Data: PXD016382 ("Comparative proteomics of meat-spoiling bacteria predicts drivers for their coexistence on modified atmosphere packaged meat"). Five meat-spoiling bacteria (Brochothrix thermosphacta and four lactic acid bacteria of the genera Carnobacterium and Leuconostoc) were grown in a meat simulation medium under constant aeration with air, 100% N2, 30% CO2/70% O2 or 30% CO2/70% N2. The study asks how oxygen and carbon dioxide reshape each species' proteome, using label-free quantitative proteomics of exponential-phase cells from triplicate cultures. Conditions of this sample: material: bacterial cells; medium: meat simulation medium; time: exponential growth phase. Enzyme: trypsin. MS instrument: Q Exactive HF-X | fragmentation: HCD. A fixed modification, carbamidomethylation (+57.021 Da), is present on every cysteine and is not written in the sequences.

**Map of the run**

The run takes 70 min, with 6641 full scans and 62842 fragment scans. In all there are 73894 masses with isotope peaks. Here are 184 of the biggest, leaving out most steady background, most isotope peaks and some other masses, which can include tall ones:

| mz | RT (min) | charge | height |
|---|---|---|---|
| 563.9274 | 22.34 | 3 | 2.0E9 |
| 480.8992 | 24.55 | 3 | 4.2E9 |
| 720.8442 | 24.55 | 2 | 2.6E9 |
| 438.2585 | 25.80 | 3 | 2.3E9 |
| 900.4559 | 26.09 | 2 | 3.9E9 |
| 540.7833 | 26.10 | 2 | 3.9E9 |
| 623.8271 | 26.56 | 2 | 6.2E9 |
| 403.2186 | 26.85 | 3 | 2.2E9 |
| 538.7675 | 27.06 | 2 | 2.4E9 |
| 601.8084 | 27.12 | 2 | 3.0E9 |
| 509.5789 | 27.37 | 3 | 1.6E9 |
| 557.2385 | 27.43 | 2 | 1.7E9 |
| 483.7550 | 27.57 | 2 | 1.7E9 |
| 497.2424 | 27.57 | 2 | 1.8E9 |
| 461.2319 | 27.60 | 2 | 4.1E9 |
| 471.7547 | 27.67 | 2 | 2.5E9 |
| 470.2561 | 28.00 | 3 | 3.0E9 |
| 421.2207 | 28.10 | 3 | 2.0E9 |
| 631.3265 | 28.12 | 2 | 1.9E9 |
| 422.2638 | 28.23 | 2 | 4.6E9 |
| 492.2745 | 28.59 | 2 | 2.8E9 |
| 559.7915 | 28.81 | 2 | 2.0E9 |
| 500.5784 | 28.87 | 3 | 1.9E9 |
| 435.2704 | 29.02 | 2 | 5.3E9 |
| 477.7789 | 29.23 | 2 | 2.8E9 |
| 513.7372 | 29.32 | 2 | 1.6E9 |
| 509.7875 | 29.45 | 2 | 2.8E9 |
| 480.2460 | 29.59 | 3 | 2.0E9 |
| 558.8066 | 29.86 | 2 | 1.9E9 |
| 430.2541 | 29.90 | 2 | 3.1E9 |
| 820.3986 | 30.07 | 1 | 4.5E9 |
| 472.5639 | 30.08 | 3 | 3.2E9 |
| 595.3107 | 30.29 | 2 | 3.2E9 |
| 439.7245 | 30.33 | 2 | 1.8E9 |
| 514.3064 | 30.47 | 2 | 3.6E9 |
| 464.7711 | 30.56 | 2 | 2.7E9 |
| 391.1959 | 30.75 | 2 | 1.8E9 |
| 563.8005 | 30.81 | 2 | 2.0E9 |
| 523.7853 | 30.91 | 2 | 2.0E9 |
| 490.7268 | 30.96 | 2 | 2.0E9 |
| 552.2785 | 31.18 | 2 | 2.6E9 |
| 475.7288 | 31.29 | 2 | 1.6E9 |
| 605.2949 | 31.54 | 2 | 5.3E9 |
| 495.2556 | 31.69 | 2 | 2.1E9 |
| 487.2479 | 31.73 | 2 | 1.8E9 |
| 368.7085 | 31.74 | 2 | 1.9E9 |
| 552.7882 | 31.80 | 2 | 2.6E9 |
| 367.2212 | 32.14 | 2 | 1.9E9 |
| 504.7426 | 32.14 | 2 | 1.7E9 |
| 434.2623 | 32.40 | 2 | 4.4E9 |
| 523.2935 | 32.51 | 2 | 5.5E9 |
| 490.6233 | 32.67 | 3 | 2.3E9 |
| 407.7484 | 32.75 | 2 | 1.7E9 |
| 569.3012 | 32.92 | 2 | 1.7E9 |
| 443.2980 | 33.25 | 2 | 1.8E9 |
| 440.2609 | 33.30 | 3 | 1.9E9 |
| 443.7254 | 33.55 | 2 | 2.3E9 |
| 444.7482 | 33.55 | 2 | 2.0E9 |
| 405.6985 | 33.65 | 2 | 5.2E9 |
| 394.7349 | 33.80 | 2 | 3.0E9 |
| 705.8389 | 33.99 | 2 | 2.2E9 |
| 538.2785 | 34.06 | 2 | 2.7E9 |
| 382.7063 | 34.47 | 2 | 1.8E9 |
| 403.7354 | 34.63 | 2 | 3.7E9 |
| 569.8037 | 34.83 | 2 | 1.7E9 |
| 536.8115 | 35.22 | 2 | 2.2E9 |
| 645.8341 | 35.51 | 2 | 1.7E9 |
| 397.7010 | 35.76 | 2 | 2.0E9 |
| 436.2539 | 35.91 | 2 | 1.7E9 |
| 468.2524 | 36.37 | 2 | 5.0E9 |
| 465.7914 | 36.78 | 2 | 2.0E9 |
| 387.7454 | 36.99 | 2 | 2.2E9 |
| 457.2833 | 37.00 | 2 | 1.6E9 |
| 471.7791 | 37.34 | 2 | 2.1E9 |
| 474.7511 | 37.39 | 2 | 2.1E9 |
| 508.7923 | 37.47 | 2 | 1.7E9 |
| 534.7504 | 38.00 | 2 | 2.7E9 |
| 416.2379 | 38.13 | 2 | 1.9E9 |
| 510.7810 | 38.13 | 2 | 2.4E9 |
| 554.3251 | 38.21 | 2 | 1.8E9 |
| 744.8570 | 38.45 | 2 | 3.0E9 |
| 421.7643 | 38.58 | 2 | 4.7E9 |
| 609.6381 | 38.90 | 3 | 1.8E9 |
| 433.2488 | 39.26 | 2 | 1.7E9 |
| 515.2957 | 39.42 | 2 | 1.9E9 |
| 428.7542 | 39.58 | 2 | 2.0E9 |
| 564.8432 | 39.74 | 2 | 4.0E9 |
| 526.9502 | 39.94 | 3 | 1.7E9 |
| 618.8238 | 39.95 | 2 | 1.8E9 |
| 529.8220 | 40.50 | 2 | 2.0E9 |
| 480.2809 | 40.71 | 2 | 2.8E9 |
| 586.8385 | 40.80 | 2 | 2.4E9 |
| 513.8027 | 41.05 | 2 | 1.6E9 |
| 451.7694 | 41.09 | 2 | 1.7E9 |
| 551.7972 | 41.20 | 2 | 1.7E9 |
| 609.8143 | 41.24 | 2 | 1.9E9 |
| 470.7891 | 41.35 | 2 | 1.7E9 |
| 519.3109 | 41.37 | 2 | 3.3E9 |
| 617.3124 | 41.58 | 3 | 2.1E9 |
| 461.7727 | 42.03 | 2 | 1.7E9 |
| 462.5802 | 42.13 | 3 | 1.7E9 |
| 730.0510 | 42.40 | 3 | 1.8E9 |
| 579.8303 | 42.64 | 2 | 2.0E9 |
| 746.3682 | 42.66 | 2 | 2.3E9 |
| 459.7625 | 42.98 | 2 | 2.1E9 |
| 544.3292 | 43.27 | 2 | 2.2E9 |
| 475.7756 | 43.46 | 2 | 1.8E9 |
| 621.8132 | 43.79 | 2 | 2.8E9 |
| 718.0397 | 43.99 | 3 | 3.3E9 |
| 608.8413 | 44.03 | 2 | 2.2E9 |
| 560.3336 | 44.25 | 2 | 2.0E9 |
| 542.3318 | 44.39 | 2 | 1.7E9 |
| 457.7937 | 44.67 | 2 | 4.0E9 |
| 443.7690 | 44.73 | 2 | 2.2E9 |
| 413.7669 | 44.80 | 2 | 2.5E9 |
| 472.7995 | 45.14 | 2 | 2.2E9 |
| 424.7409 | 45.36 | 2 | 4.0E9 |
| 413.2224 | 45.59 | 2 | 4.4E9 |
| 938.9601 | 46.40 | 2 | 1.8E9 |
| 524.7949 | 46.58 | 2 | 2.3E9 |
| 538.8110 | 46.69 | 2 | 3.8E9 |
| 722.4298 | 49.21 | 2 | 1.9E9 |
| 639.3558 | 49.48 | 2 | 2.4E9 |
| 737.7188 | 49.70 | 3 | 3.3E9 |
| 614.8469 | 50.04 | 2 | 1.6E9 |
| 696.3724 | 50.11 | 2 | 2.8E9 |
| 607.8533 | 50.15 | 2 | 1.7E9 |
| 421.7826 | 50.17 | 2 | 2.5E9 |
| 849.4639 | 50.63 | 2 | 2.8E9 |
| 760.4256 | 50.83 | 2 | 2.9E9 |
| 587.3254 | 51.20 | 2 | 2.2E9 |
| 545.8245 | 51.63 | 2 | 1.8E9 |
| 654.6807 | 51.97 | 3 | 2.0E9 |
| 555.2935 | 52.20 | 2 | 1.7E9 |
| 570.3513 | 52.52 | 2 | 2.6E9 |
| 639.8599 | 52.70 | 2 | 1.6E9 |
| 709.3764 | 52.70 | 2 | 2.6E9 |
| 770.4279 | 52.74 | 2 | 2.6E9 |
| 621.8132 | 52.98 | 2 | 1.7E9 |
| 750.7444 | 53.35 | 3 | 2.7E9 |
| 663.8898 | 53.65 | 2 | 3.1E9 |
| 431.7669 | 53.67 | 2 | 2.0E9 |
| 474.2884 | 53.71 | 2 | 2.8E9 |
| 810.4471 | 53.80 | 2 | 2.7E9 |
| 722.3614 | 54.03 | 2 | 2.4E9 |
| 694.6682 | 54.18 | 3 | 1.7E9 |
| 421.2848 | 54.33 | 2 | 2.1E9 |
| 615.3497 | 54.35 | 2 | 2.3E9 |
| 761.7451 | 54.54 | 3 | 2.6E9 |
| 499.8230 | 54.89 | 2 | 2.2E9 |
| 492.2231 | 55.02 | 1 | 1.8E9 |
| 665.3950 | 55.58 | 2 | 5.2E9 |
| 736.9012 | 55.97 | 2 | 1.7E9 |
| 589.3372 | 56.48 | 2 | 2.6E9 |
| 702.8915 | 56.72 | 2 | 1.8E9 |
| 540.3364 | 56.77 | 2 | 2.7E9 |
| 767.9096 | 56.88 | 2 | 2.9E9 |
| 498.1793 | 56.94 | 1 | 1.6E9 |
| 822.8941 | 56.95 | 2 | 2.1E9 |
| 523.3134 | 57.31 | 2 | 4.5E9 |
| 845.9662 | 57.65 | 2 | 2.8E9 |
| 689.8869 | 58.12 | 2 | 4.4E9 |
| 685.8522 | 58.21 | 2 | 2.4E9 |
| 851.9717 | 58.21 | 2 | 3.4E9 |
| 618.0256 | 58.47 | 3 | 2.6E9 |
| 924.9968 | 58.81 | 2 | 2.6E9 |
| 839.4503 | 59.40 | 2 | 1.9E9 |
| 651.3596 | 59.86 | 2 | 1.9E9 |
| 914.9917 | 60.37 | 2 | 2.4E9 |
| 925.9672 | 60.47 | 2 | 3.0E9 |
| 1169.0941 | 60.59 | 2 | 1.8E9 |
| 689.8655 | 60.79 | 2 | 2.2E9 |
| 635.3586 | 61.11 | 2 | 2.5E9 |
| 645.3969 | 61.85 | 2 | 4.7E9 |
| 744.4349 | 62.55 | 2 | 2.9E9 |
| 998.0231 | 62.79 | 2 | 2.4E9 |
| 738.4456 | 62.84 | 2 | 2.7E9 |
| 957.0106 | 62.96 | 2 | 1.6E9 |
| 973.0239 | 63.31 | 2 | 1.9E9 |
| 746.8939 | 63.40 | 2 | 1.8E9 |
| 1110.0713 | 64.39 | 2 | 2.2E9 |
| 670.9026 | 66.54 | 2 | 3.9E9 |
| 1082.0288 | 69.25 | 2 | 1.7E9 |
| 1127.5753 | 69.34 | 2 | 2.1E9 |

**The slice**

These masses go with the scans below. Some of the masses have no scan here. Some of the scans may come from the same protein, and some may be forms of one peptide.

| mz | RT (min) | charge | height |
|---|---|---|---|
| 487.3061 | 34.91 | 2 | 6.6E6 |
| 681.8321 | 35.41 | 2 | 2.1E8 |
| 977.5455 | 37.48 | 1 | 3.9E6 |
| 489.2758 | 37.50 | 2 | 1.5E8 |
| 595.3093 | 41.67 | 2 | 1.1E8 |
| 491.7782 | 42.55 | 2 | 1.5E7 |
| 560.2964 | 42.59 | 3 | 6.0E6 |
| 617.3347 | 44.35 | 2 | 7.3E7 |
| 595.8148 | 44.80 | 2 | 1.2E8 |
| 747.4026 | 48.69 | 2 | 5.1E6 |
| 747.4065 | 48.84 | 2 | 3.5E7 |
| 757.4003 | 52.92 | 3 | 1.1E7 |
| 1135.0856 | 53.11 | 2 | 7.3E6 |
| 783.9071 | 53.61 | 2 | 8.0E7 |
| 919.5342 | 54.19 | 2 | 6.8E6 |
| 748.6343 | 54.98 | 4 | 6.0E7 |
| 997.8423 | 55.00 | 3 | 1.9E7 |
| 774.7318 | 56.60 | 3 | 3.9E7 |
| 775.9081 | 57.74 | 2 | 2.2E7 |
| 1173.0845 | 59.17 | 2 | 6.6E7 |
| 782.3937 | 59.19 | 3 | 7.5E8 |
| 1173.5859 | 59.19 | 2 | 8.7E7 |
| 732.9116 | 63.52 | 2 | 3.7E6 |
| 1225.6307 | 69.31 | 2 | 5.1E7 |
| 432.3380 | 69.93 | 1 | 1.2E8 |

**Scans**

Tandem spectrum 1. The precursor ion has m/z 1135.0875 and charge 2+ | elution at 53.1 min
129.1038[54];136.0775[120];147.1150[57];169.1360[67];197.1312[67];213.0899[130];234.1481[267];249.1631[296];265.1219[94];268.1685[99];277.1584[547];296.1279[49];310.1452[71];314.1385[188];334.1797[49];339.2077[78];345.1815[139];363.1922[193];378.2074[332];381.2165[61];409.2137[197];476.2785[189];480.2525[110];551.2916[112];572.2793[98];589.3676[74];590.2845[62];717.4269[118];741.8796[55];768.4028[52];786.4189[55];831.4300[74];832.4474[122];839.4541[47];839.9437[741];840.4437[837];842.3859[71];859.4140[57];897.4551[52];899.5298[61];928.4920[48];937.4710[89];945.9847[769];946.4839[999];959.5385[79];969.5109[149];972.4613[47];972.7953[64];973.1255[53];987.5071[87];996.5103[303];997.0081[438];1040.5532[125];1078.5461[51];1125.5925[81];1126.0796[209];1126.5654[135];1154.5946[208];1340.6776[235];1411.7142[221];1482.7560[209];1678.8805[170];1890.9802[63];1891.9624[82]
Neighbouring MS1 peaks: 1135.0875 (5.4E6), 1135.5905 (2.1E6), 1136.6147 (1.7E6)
Marked peaks: y1 (147.12); y2 (234.15); y3 (363.19); y4 (476.28); y5 (589.37); y6 (717.43); y7 (832.45); y8 (969.51); y9 (1040.55); y10 (1154.59); y11 (1340.68); y12 (1411.71); y13 (1482.76); y13++ (741.88); y15 (1678.88); y15++ (839.94); y16++ (897.46); y17++ (945.98); y18++ (996.51); b2 (277.16); b3 (378.21); b5 (590.28); b7 (786.42); b9 (928.49); y1-H2O (129.10); y3-H2O (345.18); y15-NH3++ (831.43); y17-NH3++ (937.47); y18-H2O++ (987.51); b5-H2O (572.28); b7-H2O (768.40); a2 (249.16); p-NH3++ (1126.08); internal-PV-CO (169.14); internal-PV (197.13); internal-PD (213.09); internal-YT (265.12); internal-PVA (268.17); internal-TPD-H2O (296.13); internal-PDP (310.15); internal-TPD (314.14); internal-PVAA (339.21); internal-PDPV (409.21); internal-PDPVA (480.25); internal-PDPVAA (551.29); imm(Y) (136.08); y15++ M+1 (840.44); y17++ M+1 (946.48); y18++ M+1 (997.01)
Candidates, best first:
1) IYTPDPVAAWNAHDQLLESK at M+1 (0.99)

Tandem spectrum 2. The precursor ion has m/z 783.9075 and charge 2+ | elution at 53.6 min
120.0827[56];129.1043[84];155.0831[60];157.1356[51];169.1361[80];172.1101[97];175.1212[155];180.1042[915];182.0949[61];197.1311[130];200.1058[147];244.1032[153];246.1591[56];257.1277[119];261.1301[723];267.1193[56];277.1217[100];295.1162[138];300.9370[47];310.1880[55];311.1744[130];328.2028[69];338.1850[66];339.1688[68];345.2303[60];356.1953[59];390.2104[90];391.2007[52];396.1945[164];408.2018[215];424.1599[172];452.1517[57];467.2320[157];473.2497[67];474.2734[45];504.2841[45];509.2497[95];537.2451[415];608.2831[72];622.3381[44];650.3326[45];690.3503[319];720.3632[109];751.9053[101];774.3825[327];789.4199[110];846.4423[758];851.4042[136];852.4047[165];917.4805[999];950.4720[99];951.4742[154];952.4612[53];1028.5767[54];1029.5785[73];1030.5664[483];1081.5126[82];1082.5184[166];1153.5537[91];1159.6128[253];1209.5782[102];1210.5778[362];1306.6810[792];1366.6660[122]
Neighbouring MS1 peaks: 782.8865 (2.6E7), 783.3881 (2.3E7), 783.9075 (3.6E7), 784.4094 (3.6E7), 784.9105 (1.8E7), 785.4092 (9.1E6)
Marked peaks: y1 (175.12); y2 (246.16); y3 (345.23); y4 (474.27); y6 (690.35); y7 (789.42); y8 (846.44); y9 (917.48); y10 (1030.57); y11 (1159.61); y12 (1306.68); b2 (261.13); b3 (408.20); b4 (537.25); b5 (650.33); y3-NH3 (328.20); b2-CH4SO (197.13); a4 (509.25); a5 (622.34); p-CH4SO++ (751.91); internal-M(ox)F-CO (267.12); internal-FE (277.12); internal-M(ox)F (295.12); internal-FEI (390.21); internal-M(ox)FE (424.16); imm(F) (120.08)
Candidates, best first:
1) IM(ox)FEIAGVSEEVAR (0.99)
Likely co-fragmented peptide: QAGVGAMVMSEISER (2+, m/z 782.89): b2 (200.11); b3 (257.13); b4 (356.20); y3 (391.20); y4 (504.28); y6 (720.36); y7 (851.40); y8 (950.47); y9 (1081.51); y11 (1209.58)

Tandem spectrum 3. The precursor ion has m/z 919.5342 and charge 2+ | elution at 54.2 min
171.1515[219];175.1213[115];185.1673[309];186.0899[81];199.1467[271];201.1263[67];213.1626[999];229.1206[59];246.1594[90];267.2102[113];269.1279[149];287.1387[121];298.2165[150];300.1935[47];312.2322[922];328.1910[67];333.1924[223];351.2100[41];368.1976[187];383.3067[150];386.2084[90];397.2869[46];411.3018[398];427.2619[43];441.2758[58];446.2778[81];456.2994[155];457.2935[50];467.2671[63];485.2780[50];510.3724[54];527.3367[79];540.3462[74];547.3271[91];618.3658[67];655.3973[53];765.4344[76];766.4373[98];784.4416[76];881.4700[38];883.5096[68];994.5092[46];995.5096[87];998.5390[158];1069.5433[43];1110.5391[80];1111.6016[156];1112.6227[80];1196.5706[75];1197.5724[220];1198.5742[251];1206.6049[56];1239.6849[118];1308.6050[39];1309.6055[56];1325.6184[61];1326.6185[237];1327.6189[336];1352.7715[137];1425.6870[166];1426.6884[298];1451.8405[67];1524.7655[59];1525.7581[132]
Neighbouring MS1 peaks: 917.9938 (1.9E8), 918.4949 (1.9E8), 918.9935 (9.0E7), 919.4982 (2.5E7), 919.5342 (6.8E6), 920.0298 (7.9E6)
Marked peaks: y1 (175.12); y2 (246.16); y4 (456.30); y5 (527.34); y6 (655.40); y7 (784.44); y8 (883.51); y9 (998.54); y11 (1239.68); y12 (1352.77); y13 (1451.84); b2 (186.09); b3 (287.14); b4 (386.21); b5 (485.28); y7-H2O (766.44); b3-H2O (269.13); b4-H2O (368.20); b5-H2O (467.27); internal-TVV (300.19); internal-VVL (312.23); internal-IDV (328.19)
Candidates, best first:
1) GQTVVLQIDVEQAPLAR at M+1 (0.90)

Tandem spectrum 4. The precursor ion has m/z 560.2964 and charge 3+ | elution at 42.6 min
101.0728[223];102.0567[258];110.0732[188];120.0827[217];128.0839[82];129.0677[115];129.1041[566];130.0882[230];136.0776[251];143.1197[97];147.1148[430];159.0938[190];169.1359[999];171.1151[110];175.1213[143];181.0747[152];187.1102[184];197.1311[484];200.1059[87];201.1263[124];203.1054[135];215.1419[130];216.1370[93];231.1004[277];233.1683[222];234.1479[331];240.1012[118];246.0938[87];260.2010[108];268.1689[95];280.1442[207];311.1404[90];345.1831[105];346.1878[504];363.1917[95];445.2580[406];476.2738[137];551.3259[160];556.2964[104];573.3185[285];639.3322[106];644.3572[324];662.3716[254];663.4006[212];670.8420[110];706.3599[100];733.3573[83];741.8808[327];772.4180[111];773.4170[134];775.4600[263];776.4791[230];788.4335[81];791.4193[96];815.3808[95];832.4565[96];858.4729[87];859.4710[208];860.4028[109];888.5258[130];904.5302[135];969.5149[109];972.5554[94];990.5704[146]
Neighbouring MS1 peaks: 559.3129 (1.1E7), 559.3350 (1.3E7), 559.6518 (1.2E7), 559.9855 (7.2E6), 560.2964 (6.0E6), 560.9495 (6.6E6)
Marked peaks: y1 (147.11); y2 (234.15); y3 (363.19); y4 (476.27); y7 (832.46); y8 (969.51); y11++ (670.84); y12++ (706.36); y13++ (741.88); y14++ (791.42); b2 (197.13); b3 (268.17); b6 (639.33); y1-H2O (129.10); y1-NH3 (130.09); y2-H2O (216.14); y3-H2O (345.18); a2 (169.14); imm(Q) (101.07); imm(E) (102.06); imm(H) (110.07); imm(W) (159.09)
Candidates, best first:
1) PVAAWNAHDQLLESK (0.99)

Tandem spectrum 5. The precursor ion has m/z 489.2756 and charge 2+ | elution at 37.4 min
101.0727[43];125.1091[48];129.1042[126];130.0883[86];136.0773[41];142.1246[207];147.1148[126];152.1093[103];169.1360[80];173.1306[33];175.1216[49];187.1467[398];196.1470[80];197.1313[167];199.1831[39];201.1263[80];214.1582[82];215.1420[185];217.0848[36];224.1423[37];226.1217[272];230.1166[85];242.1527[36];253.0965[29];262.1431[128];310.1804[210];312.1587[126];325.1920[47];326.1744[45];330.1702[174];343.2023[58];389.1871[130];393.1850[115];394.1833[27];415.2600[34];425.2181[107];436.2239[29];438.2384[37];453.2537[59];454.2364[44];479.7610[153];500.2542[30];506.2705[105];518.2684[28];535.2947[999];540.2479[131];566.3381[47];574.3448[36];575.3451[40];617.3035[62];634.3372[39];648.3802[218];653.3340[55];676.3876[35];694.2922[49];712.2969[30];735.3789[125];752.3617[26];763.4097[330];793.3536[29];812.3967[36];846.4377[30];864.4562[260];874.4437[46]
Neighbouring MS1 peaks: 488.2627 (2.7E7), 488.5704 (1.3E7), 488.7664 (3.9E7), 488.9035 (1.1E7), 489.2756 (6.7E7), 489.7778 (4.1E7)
Marked peaks: y1 (147.11); y2 (310.18); y3 (438.24); y4 (535.29); y5 (648.38); y6 (763.41); y7 (864.46); b2 (215.14); b3 (330.17); y1-H2O (129.10); y1-NH3 (130.09); y4-NH3 (518.27); b2-H2O (197.13); b3-H2O (312.16); a2 (187.15); internal-TD (217.08); internal-PQ (226.12); internal-DIP (326.17); internal-PQY (389.19); internal-DIPQ (454.24); imm(Q) (101.07); imm(Y) (136.08)
Candidates, best first:
1) LTDIPQYK (0.99)

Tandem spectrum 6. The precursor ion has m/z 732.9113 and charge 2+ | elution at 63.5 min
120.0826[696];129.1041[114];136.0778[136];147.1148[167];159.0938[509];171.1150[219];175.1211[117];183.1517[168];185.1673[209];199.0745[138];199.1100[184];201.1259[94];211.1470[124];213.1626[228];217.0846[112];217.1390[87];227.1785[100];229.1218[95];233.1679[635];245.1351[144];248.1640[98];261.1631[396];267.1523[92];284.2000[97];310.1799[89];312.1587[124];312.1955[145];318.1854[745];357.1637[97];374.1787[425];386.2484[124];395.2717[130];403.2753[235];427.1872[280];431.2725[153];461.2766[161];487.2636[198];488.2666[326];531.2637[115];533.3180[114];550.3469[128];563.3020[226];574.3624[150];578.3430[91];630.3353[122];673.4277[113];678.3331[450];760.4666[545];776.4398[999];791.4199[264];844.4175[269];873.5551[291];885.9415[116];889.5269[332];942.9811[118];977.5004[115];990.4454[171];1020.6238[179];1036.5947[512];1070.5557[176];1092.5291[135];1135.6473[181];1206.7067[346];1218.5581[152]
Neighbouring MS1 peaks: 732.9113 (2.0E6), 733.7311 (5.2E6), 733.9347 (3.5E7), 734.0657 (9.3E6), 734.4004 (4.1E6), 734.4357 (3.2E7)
Marked peaks: y1 (147.11); y2 (248.16); y4 (461.28); y5 (574.36); y6 (673.43); y7 (760.47); y8 (873.56); y9 (1020.62); y10 (1135.65); b2 (217.08); y1-H2O (129.10); b2-H2O (199.07); b3-H2O (312.16); b4-H2O (427.19); imm(F) (120.08)
Candidates, best first:
1) ESLDFLSVLNVTK (0.99)

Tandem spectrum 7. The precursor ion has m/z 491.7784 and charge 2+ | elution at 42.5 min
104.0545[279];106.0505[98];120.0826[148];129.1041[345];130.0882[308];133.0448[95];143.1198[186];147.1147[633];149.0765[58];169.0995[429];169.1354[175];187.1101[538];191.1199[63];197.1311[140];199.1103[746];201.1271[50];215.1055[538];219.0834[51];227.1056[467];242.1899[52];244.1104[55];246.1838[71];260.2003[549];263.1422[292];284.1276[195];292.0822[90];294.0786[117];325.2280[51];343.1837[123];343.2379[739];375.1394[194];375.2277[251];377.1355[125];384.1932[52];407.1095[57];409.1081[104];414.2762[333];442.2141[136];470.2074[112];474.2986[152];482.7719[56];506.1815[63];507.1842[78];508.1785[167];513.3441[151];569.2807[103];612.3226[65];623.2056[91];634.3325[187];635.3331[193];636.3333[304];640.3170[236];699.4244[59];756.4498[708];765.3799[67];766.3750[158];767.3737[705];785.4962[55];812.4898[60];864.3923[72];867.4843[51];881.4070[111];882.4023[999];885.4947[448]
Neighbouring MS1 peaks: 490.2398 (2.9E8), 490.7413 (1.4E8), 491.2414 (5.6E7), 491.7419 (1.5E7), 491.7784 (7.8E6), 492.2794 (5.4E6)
Marked peaks: y1 (147.11); y2 (246.18); y3 (343.24); y4 (414.28); y5 (513.34); y6 (699.42); y7 (756.45); y8 (885.49); b2 (227.11); b3 (284.13); b4 (470.21); b5 (569.28); b6 (640.32); y1-H2O (129.10); y1-NH3 (130.09); y3-H2O (325.23); y8-H2O (867.48); a2 (199.11); a4 (442.21); a6 (612.32); p-H2O++ (482.77); internal-GWV (343.18)
Candidates, best first:
1) PEGWVAPVK (0.99)

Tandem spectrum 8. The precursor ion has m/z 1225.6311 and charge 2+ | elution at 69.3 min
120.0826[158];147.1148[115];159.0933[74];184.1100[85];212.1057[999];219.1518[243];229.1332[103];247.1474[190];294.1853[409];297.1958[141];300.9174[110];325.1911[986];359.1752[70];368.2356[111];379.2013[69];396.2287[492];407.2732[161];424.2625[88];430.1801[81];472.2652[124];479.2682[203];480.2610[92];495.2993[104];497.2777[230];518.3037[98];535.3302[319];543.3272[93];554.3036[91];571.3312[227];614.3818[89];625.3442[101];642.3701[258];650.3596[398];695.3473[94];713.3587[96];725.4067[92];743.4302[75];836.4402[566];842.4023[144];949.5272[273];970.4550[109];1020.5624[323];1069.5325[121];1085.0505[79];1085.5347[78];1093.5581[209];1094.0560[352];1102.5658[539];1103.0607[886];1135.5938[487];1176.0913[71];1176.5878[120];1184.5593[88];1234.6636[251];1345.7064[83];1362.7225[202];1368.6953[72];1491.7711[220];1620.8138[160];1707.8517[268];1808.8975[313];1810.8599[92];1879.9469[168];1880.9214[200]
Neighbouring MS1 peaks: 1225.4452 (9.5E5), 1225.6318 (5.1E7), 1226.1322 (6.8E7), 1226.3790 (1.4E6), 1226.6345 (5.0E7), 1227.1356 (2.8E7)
Marked peaks: y1 (147.11); y2 (294.19); y3 (407.27); y4 (535.33); y5 (650.36); y6 (836.44); y7 (949.53); y8 (1020.56); y9 (1135.59); y10 (1234.66); y11 (1362.72); y12 (1491.77); y13 (1620.81); y14 (1707.85); y15 (1808.90); y16 (1879.95); y19++ (1102.57); y20++ (1176.09); b2 (247.15); b5 (571.33); b6 (642.37); y4-NH3 (518.30); y11-NH3 (1345.71); y19-H2O++ (1093.56); y19-NH3++ (1094.06); b5-NH3 (554.30); b6-NH3 (625.34); b7-H2O (725.41); a2 (219.15); internal-PN-CO (184.11); internal-PN (212.11); internal-PNL (325.19); internal-FPN (359.18); internal-PNLA (396.23); internal-WDQ (430.18); internal-FPNL (472.27); internal-PNLAT (497.28); imm(F) (120.08); imm(W) (159.09); y19++ M+1 (1103.06); y20++ M+1 (1176.59)
Candidates, best first:
1) VFPNLATSEEQVDALWDQIFK (0.99)

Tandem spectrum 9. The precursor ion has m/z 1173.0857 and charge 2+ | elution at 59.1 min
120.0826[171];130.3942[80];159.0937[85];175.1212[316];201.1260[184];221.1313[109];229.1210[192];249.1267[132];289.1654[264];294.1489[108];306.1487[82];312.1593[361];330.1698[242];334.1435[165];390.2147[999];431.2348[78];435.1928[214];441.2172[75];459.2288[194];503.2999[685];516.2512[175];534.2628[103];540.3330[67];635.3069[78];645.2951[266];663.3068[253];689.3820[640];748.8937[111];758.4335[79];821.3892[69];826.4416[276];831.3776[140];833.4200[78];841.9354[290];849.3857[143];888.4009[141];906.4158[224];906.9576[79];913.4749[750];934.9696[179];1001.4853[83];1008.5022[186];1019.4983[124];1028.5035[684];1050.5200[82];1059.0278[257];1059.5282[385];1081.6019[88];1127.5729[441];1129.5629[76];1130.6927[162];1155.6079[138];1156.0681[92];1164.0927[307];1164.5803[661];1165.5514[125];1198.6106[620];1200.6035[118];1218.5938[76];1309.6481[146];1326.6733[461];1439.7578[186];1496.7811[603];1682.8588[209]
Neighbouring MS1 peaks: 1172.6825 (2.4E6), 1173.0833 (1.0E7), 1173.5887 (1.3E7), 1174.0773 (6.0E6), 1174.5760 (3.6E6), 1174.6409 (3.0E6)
Marked peaks: y1 (175.12); y2 (289.17); y3 (390.21); y4 (503.30); y5 (689.38); y6 (826.44); y7 (913.47); y8 (1028.50); y9 (1127.57); y10 (1198.61); y11 (1326.67); y12 (1439.76); y13 (1496.78); y13++ (748.89); y14 (1682.86); y14++ (841.94); y16++ (934.97); y17++ (1008.50); y18++ (1059.03); b2 (229.12); b3 (330.17); b5 (534.26); b6 (663.31); b7 (849.39); b8 (906.42); b9 (1019.50); b11 (1218.59); y11-NH3 (1309.65); y14-NH3++ (833.42); y18-NH3++ (1050.52); b3-H2O (312.16); b4-H2O (459.23); b5-H2O (516.25); b6-H2O (645.30); b7-H2O (831.38); b8-H2O (888.40); b9-H2O (1001.49); a2 (201.13); a6 (635.31); a7 (821.39); p-NH3++ (1164.58); internal-TF-CO (221.13); internal-TF (249.13); internal-TFG (306.15); internal-FGE (334.14); internal-TFGE (435.19); imm(F) (120.08); imm(W) (159.09); y18++ M+1 (1059.53)
Candidates, best first:
1) EVTFGEWGLQAVDSHWITNR (0.99)

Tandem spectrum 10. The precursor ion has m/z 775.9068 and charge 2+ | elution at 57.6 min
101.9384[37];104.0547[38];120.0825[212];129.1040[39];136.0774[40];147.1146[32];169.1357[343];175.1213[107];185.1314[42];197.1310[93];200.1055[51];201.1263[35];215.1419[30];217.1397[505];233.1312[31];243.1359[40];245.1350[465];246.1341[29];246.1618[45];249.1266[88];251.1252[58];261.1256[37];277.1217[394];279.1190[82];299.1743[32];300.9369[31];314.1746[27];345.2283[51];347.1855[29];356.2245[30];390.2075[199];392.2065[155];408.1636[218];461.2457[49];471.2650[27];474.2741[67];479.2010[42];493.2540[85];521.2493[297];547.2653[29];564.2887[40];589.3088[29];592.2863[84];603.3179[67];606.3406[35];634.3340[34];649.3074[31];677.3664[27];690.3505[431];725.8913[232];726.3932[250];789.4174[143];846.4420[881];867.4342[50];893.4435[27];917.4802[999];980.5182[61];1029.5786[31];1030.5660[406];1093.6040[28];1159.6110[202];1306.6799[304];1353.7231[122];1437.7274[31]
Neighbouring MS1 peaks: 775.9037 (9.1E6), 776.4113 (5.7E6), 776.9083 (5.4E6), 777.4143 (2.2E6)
Against scan 2, the neutral mass is about 16.00 Da lighter. Recurring here: scan 2's y4, y6, y7, y8, y9, y10, y11 and y12. Moved by the same mass: that scan's b2 to 245.14, b3 to 392.21, b4 to 521.25, b5 to 634.33.
Marked peaks: y1 (175.12); y2 (246.16); y3 (345.23); y4 (474.27); y5 (603.32); y6 (690.35); y7 (789.42); y8 (846.44); y9 (917.48); y10 (1030.57); y11 (1159.61); y12 (1306.68); y13 (1437.73); b2 (245.14); b3 (392.21); b4 (521.25); b5 (634.33); a2 (217.14); a4 (493.25); a5 (606.34); internal-IA (185.13); internal-EI-CO (215.14); internal-EI (243.14); internal-FE-CO (249.13); internal-MF-CO (251.13); internal-FE (277.12); internal-MF (279.12); internal-EIA (314.17); internal-FEI (390.21); internal-MFE (408.16); internal-FEIA (461.25); imm(M) (104.05); imm(F) (120.08)
Candidates, best first:
1) IMFEIAGVSEEVAR (0.99)

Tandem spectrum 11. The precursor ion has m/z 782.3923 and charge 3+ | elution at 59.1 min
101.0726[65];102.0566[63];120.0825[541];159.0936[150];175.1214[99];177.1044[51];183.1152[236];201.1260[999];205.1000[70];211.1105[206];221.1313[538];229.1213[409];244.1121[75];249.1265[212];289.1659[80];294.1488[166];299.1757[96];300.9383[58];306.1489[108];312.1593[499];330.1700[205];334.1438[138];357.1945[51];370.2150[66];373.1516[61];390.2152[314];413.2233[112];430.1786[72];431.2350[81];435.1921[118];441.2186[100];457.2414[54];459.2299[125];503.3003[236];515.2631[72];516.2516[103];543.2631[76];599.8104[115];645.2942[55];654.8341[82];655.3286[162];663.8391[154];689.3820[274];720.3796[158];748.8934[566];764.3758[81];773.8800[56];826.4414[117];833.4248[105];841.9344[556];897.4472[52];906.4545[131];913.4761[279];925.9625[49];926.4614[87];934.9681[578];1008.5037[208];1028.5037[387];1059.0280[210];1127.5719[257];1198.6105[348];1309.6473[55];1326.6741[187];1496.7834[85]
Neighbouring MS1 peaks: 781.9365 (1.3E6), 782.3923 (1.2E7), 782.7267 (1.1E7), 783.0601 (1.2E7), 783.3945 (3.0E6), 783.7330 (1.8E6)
The same neutral mass as scan 9, in a different charge state and at about the same time. The peaks in common include that scan's y10, y11, y13, y13++, y14++, y16++, y17++ and y18++.
Marked peaks: y1 (175.12); y2 (289.17); y3 (390.22); y4 (503.30); y5 (689.38); y6 (826.44); y7 (913.48); y7++ (457.24); y8 (1028.50); y9 (1127.57); y10 (1198.61); y10++ (599.81); y11 (1326.67); y11++ (663.84); y12++ (720.38); y13 (1496.78); y13++ (748.89); y14++ (841.93); y15++ (906.45); y16++ (934.97); y17++ (1008.50); y18++ (1059.03); b2 (229.12); b3 (330.17); y11-NH3 (1309.65); y11-H2O++ (654.83); y11-NH3++ (655.33); y14-NH3++ (833.42); y15-H2O++ (897.45); y16-H2O++ (925.96); y16-NH3++ (926.46); b2-H2O (211.11); b3-H2O (312.16); b4-H2O (459.23); b5-H2O (516.25); b6-H2O (645.29); a1 (102.06); a2 (201.13); internal-FG-CO (177.10); internal-FG (205.10); internal-TF-CO (221.13); internal-WG (244.11); internal-TF (249.13); internal-GLQ (299.18); internal-TFG (306.15); internal-FGE (334.14); internal-WGL (357.19); internal-GLQA (370.22); internal-GEWG (430.18); internal-TFGE (435.19); imm(Q) (101.07); imm(F) (120.08); imm(W) (159.09)
Candidates, best first:
1) EVTFGEWGLQAVDSHWITNR (0.99)

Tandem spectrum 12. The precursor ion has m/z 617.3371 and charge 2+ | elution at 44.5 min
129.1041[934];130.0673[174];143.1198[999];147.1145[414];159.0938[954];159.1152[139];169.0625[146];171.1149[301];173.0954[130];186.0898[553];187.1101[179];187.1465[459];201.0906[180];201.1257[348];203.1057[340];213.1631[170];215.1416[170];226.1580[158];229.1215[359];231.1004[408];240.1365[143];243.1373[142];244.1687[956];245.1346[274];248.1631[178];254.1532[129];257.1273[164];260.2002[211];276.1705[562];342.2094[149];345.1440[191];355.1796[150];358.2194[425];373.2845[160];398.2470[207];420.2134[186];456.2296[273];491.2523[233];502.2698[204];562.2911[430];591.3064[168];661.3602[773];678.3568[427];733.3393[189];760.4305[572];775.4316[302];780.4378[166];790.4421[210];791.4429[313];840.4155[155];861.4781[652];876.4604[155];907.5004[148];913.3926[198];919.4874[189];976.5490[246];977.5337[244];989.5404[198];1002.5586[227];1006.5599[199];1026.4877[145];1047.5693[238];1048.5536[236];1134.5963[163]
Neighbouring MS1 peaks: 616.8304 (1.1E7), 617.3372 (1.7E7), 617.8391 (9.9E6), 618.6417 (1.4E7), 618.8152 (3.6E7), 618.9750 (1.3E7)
Marked peaks: y1 (147.11); y4 (420.21); y5 (491.25); y6 (562.29); y7 (661.36); y8 (760.43); y9 (861.48); y10 (1047.57); y11 (1134.60); b2 (187.11); y1-H2O (129.10); b3-H2O (355.18); b4-H2O (456.23); a2 (159.12); internal-ASGE (345.14); imm(W) (159.09)
Candidates, best first:
1) VSWTVVAASGEK (0.99)

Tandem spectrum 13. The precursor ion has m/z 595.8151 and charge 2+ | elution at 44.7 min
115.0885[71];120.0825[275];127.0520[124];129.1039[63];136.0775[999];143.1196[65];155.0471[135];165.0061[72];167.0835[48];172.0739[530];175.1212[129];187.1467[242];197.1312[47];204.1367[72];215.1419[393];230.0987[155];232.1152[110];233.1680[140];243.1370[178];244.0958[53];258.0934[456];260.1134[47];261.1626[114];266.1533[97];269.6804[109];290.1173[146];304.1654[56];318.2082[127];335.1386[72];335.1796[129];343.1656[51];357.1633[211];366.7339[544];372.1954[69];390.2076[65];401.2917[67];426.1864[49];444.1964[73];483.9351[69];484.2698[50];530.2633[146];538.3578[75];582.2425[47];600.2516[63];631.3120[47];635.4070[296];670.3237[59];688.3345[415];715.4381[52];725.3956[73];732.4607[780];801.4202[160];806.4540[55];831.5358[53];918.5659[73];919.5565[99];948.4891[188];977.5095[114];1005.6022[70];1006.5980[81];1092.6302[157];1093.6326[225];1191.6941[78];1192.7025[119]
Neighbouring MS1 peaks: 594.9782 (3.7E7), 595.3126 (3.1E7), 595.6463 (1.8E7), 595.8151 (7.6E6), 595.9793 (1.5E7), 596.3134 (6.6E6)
Marked peaks: y1 (175.12); y2 (304.17); y4 (530.26); y5 (631.31); y6 (688.33); y7 (801.42); y8 (948.49); b2 (243.14); b3 (390.21); y6-H2O (670.32); b3-H2O (372.20); a2 (215.14); imm(F) (120.08)
Candidates, best first:
1) EIFLGTPEER (0.99)
Likely co-fragmented peptide: GNYPCVSSSVPPHLLR (3+, m/z 594.98): b2 (172.07); b3 (335.14); y3 (401.29); y5 (635.41); y6 (732.46); y7 (831.54); y8 (918.57); y9 (1005.60); y10 (1092.63); y11 (1191.69)

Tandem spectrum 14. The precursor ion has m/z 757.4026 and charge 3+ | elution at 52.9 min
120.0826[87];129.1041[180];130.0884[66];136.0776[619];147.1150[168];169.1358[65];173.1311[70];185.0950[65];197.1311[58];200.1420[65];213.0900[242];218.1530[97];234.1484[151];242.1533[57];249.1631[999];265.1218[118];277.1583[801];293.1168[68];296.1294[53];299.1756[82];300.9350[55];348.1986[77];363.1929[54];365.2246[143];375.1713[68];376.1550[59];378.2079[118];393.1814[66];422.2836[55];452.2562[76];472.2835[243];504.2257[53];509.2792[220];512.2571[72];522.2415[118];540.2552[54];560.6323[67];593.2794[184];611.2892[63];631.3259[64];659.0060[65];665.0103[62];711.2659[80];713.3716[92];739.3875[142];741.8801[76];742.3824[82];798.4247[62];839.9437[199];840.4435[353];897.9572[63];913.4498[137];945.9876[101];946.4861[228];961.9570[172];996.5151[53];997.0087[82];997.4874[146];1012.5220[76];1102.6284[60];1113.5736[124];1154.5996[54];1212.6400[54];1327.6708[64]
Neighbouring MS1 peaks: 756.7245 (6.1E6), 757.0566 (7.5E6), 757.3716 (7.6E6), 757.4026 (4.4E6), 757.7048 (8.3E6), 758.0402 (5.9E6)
Marked peaks: y1 (147.12); y2 (234.15); y3 (363.19); y10 (1154.60); y13++ (741.88); y15++ (839.94); y17++ (945.99); y18++ (996.52); b2 (277.16); b3 (378.21); y1-H2O (129.10); y1-NH3 (130.09); a2 (249.16); internal-PV-CO (169.14); internal-PD-CO (185.10); internal-PV (197.13); internal-PD (213.09); internal-QL (242.15); internal-YT (265.12); imm(Y) (136.08); y13++ M+1 (742.38); y15++ M+1 (840.44); y17++ M+1 (946.49); y18++ M+1 (997.01)
Candidates, best first:
1) IYTPDPVAAWNAHDQLLESK at M+2 (0.85)

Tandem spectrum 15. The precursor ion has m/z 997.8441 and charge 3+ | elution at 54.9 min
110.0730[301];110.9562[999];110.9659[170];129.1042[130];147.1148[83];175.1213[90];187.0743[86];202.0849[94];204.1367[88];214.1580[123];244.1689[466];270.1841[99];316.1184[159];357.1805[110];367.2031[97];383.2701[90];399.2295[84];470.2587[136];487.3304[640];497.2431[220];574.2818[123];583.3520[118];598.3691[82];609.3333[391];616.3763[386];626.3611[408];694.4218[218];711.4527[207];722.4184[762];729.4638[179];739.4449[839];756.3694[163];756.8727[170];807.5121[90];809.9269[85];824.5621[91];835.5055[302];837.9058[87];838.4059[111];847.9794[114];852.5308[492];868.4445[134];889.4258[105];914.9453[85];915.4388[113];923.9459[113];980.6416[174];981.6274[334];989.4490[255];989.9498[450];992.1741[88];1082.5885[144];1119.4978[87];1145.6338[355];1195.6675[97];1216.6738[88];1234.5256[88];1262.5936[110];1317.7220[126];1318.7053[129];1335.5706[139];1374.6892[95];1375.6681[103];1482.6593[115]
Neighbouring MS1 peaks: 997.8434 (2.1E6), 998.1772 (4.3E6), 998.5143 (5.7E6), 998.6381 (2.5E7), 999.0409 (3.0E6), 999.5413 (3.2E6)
Marked peaks: y1 (147.11); y2 (244.17); y11 (1145.63); y12 (1216.67); y13 (1317.72); b2 (187.07); b3 (316.12); b13++ (756.37); b14++ (837.91); b16++ (923.95); y1-H2O (129.10); b16-H2O++ (914.95); b16-NH3++ (915.44); p-NH3+++ (992.17); imm(H) (110.07); b13++ M+1 (756.87); b14++ M+1 (838.41)
Candidates, best first:
1) ADELNKEQFDALHYTAPGTDFTIGLPK (0.90)

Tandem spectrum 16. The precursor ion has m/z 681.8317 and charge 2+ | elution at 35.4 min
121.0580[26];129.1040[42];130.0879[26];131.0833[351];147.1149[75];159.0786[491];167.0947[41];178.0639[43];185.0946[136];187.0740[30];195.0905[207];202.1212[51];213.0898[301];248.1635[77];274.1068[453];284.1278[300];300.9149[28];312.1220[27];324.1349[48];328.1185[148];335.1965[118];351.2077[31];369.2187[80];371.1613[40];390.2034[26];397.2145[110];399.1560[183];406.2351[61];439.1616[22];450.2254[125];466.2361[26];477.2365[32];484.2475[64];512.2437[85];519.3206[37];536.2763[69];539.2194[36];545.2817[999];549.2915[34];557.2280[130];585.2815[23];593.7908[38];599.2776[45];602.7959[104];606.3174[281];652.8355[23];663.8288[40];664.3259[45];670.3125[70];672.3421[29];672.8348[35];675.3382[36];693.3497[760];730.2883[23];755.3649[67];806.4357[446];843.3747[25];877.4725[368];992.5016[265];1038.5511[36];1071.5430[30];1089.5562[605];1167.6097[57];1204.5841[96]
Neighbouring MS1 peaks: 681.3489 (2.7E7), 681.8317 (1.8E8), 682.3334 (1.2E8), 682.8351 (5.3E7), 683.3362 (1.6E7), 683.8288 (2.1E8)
Marked peaks: y1 (147.11); y2 (248.16); y3 (335.20); y4 (450.23); y5 (549.29); y6 (606.32); y7 (693.35); y8 (806.44); y9 (877.47); y10 (992.50); y11 (1089.56); y11++ (545.28); y12 (1204.58); y12++ (602.80); b2 (159.08); b3 (274.11); b4 (371.16); b6 (557.23); b7 (670.31); y1-H2O (129.10); y1-NH3 (130.09); y7-H2O (675.34); y11-H2O (1071.54); y11-H2O++ (536.28); y12-H2O++ (593.79); b6-H2O (539.22); a2 (131.08); internal-DP-CO (185.09); internal-AD (187.07); internal-DP (213.09); internal-ADP (284.13); internal-DPD (328.12); internal-PDAL (397.21); internal-ADPD (399.16); internal-PDALS (484.25)
Candidates, best first:
1) SADPDALSGVDSTK (0.99)
Likely co-fragmented peptide: GHEDYQIIGTTK (2+, m/z 681.35): b2 (195.09); b3 (324.13); y4 (406.24); b4 (439.16); y5 (519.32); b6 (730.29); b7 (843.37); y10 (1167.61)

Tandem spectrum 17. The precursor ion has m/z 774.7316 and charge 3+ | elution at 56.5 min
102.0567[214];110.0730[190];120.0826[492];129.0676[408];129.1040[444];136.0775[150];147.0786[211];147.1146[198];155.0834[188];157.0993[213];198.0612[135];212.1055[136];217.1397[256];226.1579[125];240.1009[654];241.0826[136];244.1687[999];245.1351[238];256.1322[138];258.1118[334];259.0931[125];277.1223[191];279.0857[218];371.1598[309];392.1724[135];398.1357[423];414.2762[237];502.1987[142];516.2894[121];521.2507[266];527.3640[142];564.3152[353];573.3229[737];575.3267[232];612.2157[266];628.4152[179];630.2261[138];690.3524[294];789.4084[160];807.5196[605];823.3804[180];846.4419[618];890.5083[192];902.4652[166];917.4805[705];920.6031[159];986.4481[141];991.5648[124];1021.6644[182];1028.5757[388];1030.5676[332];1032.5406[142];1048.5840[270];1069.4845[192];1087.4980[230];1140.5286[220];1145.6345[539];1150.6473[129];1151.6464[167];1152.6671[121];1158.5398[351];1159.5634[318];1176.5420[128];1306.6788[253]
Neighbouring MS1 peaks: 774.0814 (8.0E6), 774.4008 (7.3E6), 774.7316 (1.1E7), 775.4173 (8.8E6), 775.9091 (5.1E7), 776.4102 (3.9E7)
Marked peaks: y1 (147.11); y2 (244.17); y4 (414.28); y5 (527.36); y6 (628.42); y8 (890.51); y9 (991.56); y10 (1048.58); y11 (1145.63); y11++ (573.32); y19++ (1032.54); b2 (258.11); b10 (1176.54); y1-H2O (129.10); y2-H2O (226.16); y10-H2O (1030.57); y11-H2O++ (564.32); b2-H2O (240.10); b2-NH3 (241.08); b4-H2O (502.20); b7-H2O (823.38); b8-H2O (986.45); b9-H2O (1087.50); b10-H2O (1158.54); a1 (102.06); internal-PG (155.08); internal-PGT (256.13); internal-PGTD (371.16); imm(H) (110.07); imm(F) (120.08); imm(Y) (136.08)
Candidates, best first:
1) EQFDALHYTAPGTDFTIGLPK at M+1 (0.99)

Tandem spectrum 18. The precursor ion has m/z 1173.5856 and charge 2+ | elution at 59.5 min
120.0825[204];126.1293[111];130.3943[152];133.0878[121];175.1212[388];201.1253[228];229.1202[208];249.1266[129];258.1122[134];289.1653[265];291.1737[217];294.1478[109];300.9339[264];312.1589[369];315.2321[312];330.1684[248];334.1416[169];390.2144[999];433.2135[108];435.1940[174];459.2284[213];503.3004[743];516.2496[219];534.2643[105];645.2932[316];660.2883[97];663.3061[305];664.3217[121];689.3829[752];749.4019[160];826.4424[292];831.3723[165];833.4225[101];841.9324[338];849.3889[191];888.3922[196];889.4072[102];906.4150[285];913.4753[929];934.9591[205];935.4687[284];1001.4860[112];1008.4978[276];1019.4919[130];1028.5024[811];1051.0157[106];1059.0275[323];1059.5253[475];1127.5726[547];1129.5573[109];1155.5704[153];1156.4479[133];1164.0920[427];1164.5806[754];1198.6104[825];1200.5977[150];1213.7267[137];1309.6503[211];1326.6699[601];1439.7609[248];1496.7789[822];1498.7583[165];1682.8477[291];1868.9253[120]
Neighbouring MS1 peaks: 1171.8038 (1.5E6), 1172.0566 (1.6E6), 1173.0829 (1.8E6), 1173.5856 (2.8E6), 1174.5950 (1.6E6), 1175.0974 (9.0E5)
Marked peaks: y1 (175.12); y2 (289.17); y3 (390.21); y4 (503.30); y5 (689.38); y6 (826.44); y7 (913.48); y8 (1028.50); y9 (1127.57); y10 (1198.61); y11 (1326.67); y12 (1439.76); y13 (1496.78); y14 (1682.85); y14++ (841.93); y16 (1868.93); y16++ (934.96); y17++ (1008.50); y18++ (1059.03); b2 (229.12); b3 (330.17); b5 (534.26); b6 (663.31); b7 (849.39); b8 (906.42); b9 (1019.49); y11-NH3 (1309.65); y14-NH3++ (833.42); b3-H2O (312.16); b4-H2O (459.23); b5-H2O (516.25); b6-H2O (645.29); b7-H2O (831.37); b8-H2O (888.39); b9-H2O (1001.49); a2 (201.13); internal-TF (249.13); internal-FGE (334.14); internal-TFGE (435.19); imm(F) (120.08); y16++ M+1 (935.47); y18++ M+1 (1059.53)
Candidates, best first:
1) EVTFGEWGLQAVDSHWITNR at M+1 (0.99)

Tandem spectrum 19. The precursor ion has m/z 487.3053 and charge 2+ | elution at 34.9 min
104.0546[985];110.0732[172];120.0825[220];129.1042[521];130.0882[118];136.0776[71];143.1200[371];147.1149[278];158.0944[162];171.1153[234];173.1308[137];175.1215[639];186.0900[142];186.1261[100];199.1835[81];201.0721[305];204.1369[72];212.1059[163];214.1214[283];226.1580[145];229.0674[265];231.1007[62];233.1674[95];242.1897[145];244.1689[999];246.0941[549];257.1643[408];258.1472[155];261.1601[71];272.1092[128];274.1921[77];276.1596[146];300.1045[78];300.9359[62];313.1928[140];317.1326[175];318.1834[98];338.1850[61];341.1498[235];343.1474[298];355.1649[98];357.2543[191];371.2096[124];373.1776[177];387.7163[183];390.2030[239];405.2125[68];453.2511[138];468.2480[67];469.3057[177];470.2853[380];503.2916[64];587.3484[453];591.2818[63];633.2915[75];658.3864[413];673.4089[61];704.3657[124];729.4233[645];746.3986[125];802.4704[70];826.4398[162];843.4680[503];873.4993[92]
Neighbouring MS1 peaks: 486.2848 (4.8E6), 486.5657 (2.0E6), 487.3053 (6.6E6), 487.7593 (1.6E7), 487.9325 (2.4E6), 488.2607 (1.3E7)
Marked peaks: no assignments
Candidates, best first: no confident match

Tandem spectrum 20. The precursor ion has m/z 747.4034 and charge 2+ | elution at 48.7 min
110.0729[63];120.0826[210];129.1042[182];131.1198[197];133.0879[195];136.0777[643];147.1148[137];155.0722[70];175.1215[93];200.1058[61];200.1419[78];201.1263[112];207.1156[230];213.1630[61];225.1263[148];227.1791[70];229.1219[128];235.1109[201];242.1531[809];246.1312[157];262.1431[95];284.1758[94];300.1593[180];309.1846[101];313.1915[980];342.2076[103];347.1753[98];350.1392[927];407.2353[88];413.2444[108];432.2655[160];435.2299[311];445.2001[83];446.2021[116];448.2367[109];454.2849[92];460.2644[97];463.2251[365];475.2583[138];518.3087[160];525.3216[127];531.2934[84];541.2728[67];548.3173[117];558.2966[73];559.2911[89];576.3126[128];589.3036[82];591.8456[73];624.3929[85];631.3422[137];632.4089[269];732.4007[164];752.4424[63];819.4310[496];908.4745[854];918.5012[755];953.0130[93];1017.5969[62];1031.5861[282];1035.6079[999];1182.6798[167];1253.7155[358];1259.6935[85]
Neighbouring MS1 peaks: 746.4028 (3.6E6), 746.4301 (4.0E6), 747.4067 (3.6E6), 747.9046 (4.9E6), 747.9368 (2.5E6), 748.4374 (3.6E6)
Marked peaks: y1 (147.11); y2 (262.14); y4 (475.26); y7 (732.40); y8 (819.43); y9 (918.50); y10 (1031.59); y12 (1259.69); b2 (235.11); b3 (350.14); b4 (463.23); b5 (576.31); y1-H2O (129.10); b5-H2O (558.30); a2 (207.12); a4 (435.23); a5 (548.32); internal-ADL (300.16); internal-DLI (342.21); internal-ADLI (413.24); imm(Y) (136.08)
Candidates, best first:
1) YADLIVSTGVNVDK (0.99)
Likely co-fragmented peptide: IQAFPSNIVAGIHK (2+, m/z 747.94): b2 (242.15); y2 (284.18); b3 (313.19); y4 (454.28); b4 (460.26); y5 (525.32); y6 (624.39); y10 (1035.61); y11 (1182.68); y12 (1253.72)

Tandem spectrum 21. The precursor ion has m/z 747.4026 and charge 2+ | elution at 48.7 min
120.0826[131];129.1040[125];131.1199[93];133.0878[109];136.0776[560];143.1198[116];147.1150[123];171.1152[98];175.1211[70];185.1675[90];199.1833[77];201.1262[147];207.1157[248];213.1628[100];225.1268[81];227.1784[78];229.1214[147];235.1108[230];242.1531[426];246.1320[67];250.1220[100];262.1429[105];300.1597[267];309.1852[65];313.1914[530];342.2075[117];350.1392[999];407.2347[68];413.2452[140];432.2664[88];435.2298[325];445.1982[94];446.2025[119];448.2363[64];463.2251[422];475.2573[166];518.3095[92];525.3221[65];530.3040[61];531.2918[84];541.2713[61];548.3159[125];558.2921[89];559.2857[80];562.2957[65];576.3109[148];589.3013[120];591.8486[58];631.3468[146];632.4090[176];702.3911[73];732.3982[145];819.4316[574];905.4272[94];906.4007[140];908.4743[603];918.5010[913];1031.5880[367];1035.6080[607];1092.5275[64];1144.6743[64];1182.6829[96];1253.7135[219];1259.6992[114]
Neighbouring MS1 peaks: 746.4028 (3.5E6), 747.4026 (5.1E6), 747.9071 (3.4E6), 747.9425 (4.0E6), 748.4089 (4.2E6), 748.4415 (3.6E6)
Same precursor as scan 20 and at about the same time. Shared peaks include scan 20's y1, y2, y4, y7, y8, y9, y10 and y12.
Marked peaks: y1 (147.12); y2 (262.14); y4 (475.26); y6 (631.35); y7 (732.40); y8 (819.43); y9 (918.50); y10 (1031.59); y11 (1144.67); y12 (1259.70); b2 (235.11); b3 (350.14); b4 (463.23); b5 (576.31); y1-H2O (129.10); a2 (207.12); a4 (435.23); a5 (548.32); internal-IV-CO (185.17); internal-LI-CO (199.18); internal-DL-CO (201.13); internal-IV (213.16); internal-LI (227.18); internal-DL (229.12); internal-ADL (300.16); internal-DLI (342.21); internal-ADLI (413.25); imm(Y) (136.08)
Candidates, best first:
1) YADLIVSTGVNVDK (0.90)
Likely co-fragmented peptide: IQAFPSNIVAGIHK (2+, m/z 747.94): b2 (242.15); b3 (313.19); y5 (525.32); y10 (1035.61); y11 (1182.68); y12 (1253.71)

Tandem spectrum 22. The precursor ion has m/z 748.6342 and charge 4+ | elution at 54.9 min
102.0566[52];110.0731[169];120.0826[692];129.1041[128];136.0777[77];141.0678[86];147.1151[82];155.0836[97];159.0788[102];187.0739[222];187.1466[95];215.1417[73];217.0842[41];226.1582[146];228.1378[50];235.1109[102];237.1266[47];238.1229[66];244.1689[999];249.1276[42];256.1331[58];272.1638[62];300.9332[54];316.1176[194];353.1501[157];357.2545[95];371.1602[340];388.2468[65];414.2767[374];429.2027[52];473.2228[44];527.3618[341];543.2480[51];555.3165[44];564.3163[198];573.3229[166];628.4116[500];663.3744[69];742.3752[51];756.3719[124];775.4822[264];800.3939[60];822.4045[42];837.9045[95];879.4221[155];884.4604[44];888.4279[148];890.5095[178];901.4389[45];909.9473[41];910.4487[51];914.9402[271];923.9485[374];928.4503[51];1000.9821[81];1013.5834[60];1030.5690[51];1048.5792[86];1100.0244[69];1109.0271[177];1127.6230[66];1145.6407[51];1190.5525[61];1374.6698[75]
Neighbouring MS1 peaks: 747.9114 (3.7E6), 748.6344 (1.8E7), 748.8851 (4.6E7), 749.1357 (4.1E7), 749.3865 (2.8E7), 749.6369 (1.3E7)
The same neutral mass as scan 15, in a different charge state and at about the same time. The peaks in common include scan 15's b2, b3, b13++, b14++, b16++, y1, y2 and y11.
Marked peaks: y1 (147.12); y2 (244.17); y3 (357.25); y4 (414.28); y5 (527.36); y6 (628.41); y7 (775.48); y7++ (388.25); y8 (890.51); y10 (1048.58); y11 (1145.64); y11++ (573.32); b2 (187.07); b3 (316.12); b4 (429.20); b5 (543.25); b7 (800.39); b8 (928.45); b10 (1190.55); b12 (1374.67); b13++ (756.37); b14++ (837.90); b15++ (888.43); b16++ (923.95); b18++ (1000.98); b20++ (1109.03); y1-H2O (129.10); y2-H2O (226.16); y10-H2O (1030.57); y11-H2O (1127.62); y11-H2O++ (564.32); b8-H2O (910.45); b15-H2O++ (879.42); b16-H2O++ (914.94); b20-H2O++ (1100.02); a2 (159.08); internal-PG (155.08); internal-TI-CO (187.15); internal-TI (215.14); internal-TD (217.08); internal-LN (228.14); internal-PGT-H2O (238.12); internal-FT (249.13); internal-PGT (256.13); internal-TIG (272.16); internal-PGTD (371.16); internal-HYTA (473.22); imm(E) (102.06); imm(H) (110.07); imm(F) (120.08); imm(Y) (136.08)
Candidates, best first:
1) ADELNKEQFDALHYTAPGTDFTIGLPK (0.99)

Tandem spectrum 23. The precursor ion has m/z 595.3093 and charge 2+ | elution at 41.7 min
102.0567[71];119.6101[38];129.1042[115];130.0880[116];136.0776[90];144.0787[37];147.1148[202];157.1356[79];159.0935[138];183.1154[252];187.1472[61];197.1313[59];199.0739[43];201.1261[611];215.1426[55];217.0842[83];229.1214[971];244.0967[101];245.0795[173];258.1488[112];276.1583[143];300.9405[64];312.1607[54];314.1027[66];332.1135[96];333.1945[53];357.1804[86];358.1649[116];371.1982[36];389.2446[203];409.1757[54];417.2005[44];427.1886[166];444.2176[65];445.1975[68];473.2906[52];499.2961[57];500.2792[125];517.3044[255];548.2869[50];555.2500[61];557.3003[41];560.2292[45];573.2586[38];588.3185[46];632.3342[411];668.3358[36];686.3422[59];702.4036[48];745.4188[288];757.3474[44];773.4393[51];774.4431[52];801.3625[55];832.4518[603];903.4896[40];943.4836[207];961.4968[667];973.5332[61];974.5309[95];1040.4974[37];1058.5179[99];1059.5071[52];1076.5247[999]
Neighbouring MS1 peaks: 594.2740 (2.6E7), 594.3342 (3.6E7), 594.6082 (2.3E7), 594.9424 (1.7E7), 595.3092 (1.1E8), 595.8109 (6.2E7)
Marked peaks: y1 (147.11); y2 (276.16); y3 (389.24); y4 (517.30); y5 (632.33); y6 (745.42); y7 (832.45); y8 (961.50); y9 (1076.52); b2 (229.12); b3 (358.16); b4 (445.20); y1-H2O (129.10); y1-NH3 (130.09); y2-H2O (258.15); y4-H2O (499.30); y4-NH3 (500.28); y8-H2O (943.48); y9-H2O (1058.52); y9-NH3 (1059.51); b4-H2O (427.19); a2 (201.13); a4 (417.20); internal-ES-H2O (199.07); internal-ES (217.08); internal-DQ (244.10); internal-DE (245.08); internal-DES-H2O (314.10); internal-DES (332.11); internal-LDQ (357.18); internal-QLE (371.20); internal-SLDQ (444.22); imm(E) (102.06)
Candidates, best first:
1) IDESLDQLEK (0.95)

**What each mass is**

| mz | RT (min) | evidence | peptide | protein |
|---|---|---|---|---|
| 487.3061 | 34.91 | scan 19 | unknown | - |
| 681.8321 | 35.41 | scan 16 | SADPDALSGVDSTK | Aminopeptidase (A0AAW9JPS3) |
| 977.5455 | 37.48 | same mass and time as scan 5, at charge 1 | LTDIPQYK | Aminopeptidase (A0AAW9JPS3) |
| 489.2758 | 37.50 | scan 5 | LTDIPQYK | Aminopeptidase (A0AAW9JPS3) |
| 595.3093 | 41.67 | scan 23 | IDESLDQLEK | Aminopeptidase (A0AAW9JPS3) |
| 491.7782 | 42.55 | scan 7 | PEGWVAPVK | rplP |
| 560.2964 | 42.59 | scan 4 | PVAAWNAHDQLLESK | Aminopeptidase (A0AAW9JPS3) |
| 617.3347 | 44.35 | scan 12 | VSWTVVAASGEK | Aminopeptidase (A0AAW9JPS3) |
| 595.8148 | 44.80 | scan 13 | EIFLGTPEER | Aminopeptidase (A0AAW9JPS3) |
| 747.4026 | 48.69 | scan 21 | YADLIVSTGVNVDK | Aminopeptidase (A0AAW9JPS3) |
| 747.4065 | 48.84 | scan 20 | YADLIVSTGVNVDK | Aminopeptidase (A0AAW9JPS3) |
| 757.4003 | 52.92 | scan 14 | IYTPDPVAAWNAHDQLLESK at M+2 | Aminopeptidase (A0AAW9JPS3) |
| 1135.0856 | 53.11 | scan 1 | IYTPDPVAAWNAHDQLLESK at M+1 | Aminopeptidase (A0AAW9JPS3) |
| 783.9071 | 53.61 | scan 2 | IM(ox)FEIAGVSEEVAR | rplP |
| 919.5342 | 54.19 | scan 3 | GQTVVLQIDVEQAPLAR at M+1 | Aminopeptidase (A0AAW9JPS3) |
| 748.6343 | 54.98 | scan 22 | ADELNKEQFDALHYTAPGTDFTIGLPK | Aminopeptidase (A0AAW9JPS3) |
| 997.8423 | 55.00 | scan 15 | ADELNKEQFDALHYTAPGTDFTIGLPK | Aminopeptidase (A0AAW9JPS3) |
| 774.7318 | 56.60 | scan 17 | EQFDALHYTAPGTDFTIGLPK at M+1 | Aminopeptidase (A0AAW9JPS3) |
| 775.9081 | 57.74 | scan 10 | IMFEIAGVSEEVAR | rplP |
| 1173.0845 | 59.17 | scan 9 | EVTFGEWGLQAVDSHWITNR | rplP |
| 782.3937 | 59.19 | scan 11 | EVTFGEWGLQAVDSHWITNR | rplP |
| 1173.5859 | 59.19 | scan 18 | EVTFGEWGLQAVDSHWITNR at M+1 | rplP |
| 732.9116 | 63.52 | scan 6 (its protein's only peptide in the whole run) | ESLDFLSVLNVTK | MFS transporter (A0AAW9K7W5) (rests on one peptide) |
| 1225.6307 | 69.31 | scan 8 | VFPNLATSEEQVDALWDQIFK | Aminopeptidase (A0AAW9JPS3) |
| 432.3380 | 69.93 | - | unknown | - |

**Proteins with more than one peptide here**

- Scans 1, 3, 4, 5, 8, 12, 13, 14, 15, 16, 17, 20, 21, 22 and 23: 12 peptides of Aminopeptidase (RAK27_08265, A0AAW9JPS3). These scans cover residues 13-43, 69-96, 105-118, 142-153, 158-178 and 182-228 of its 412 residues.
- Scans 2, 7, 9, 10, 11 and 18: 3 peptides of Large ribosomal subunit protein uL16 (rplP, A0AAW9JV74). These scans cover residues 26-45, 90-98 and 102-115 of its 144 residues.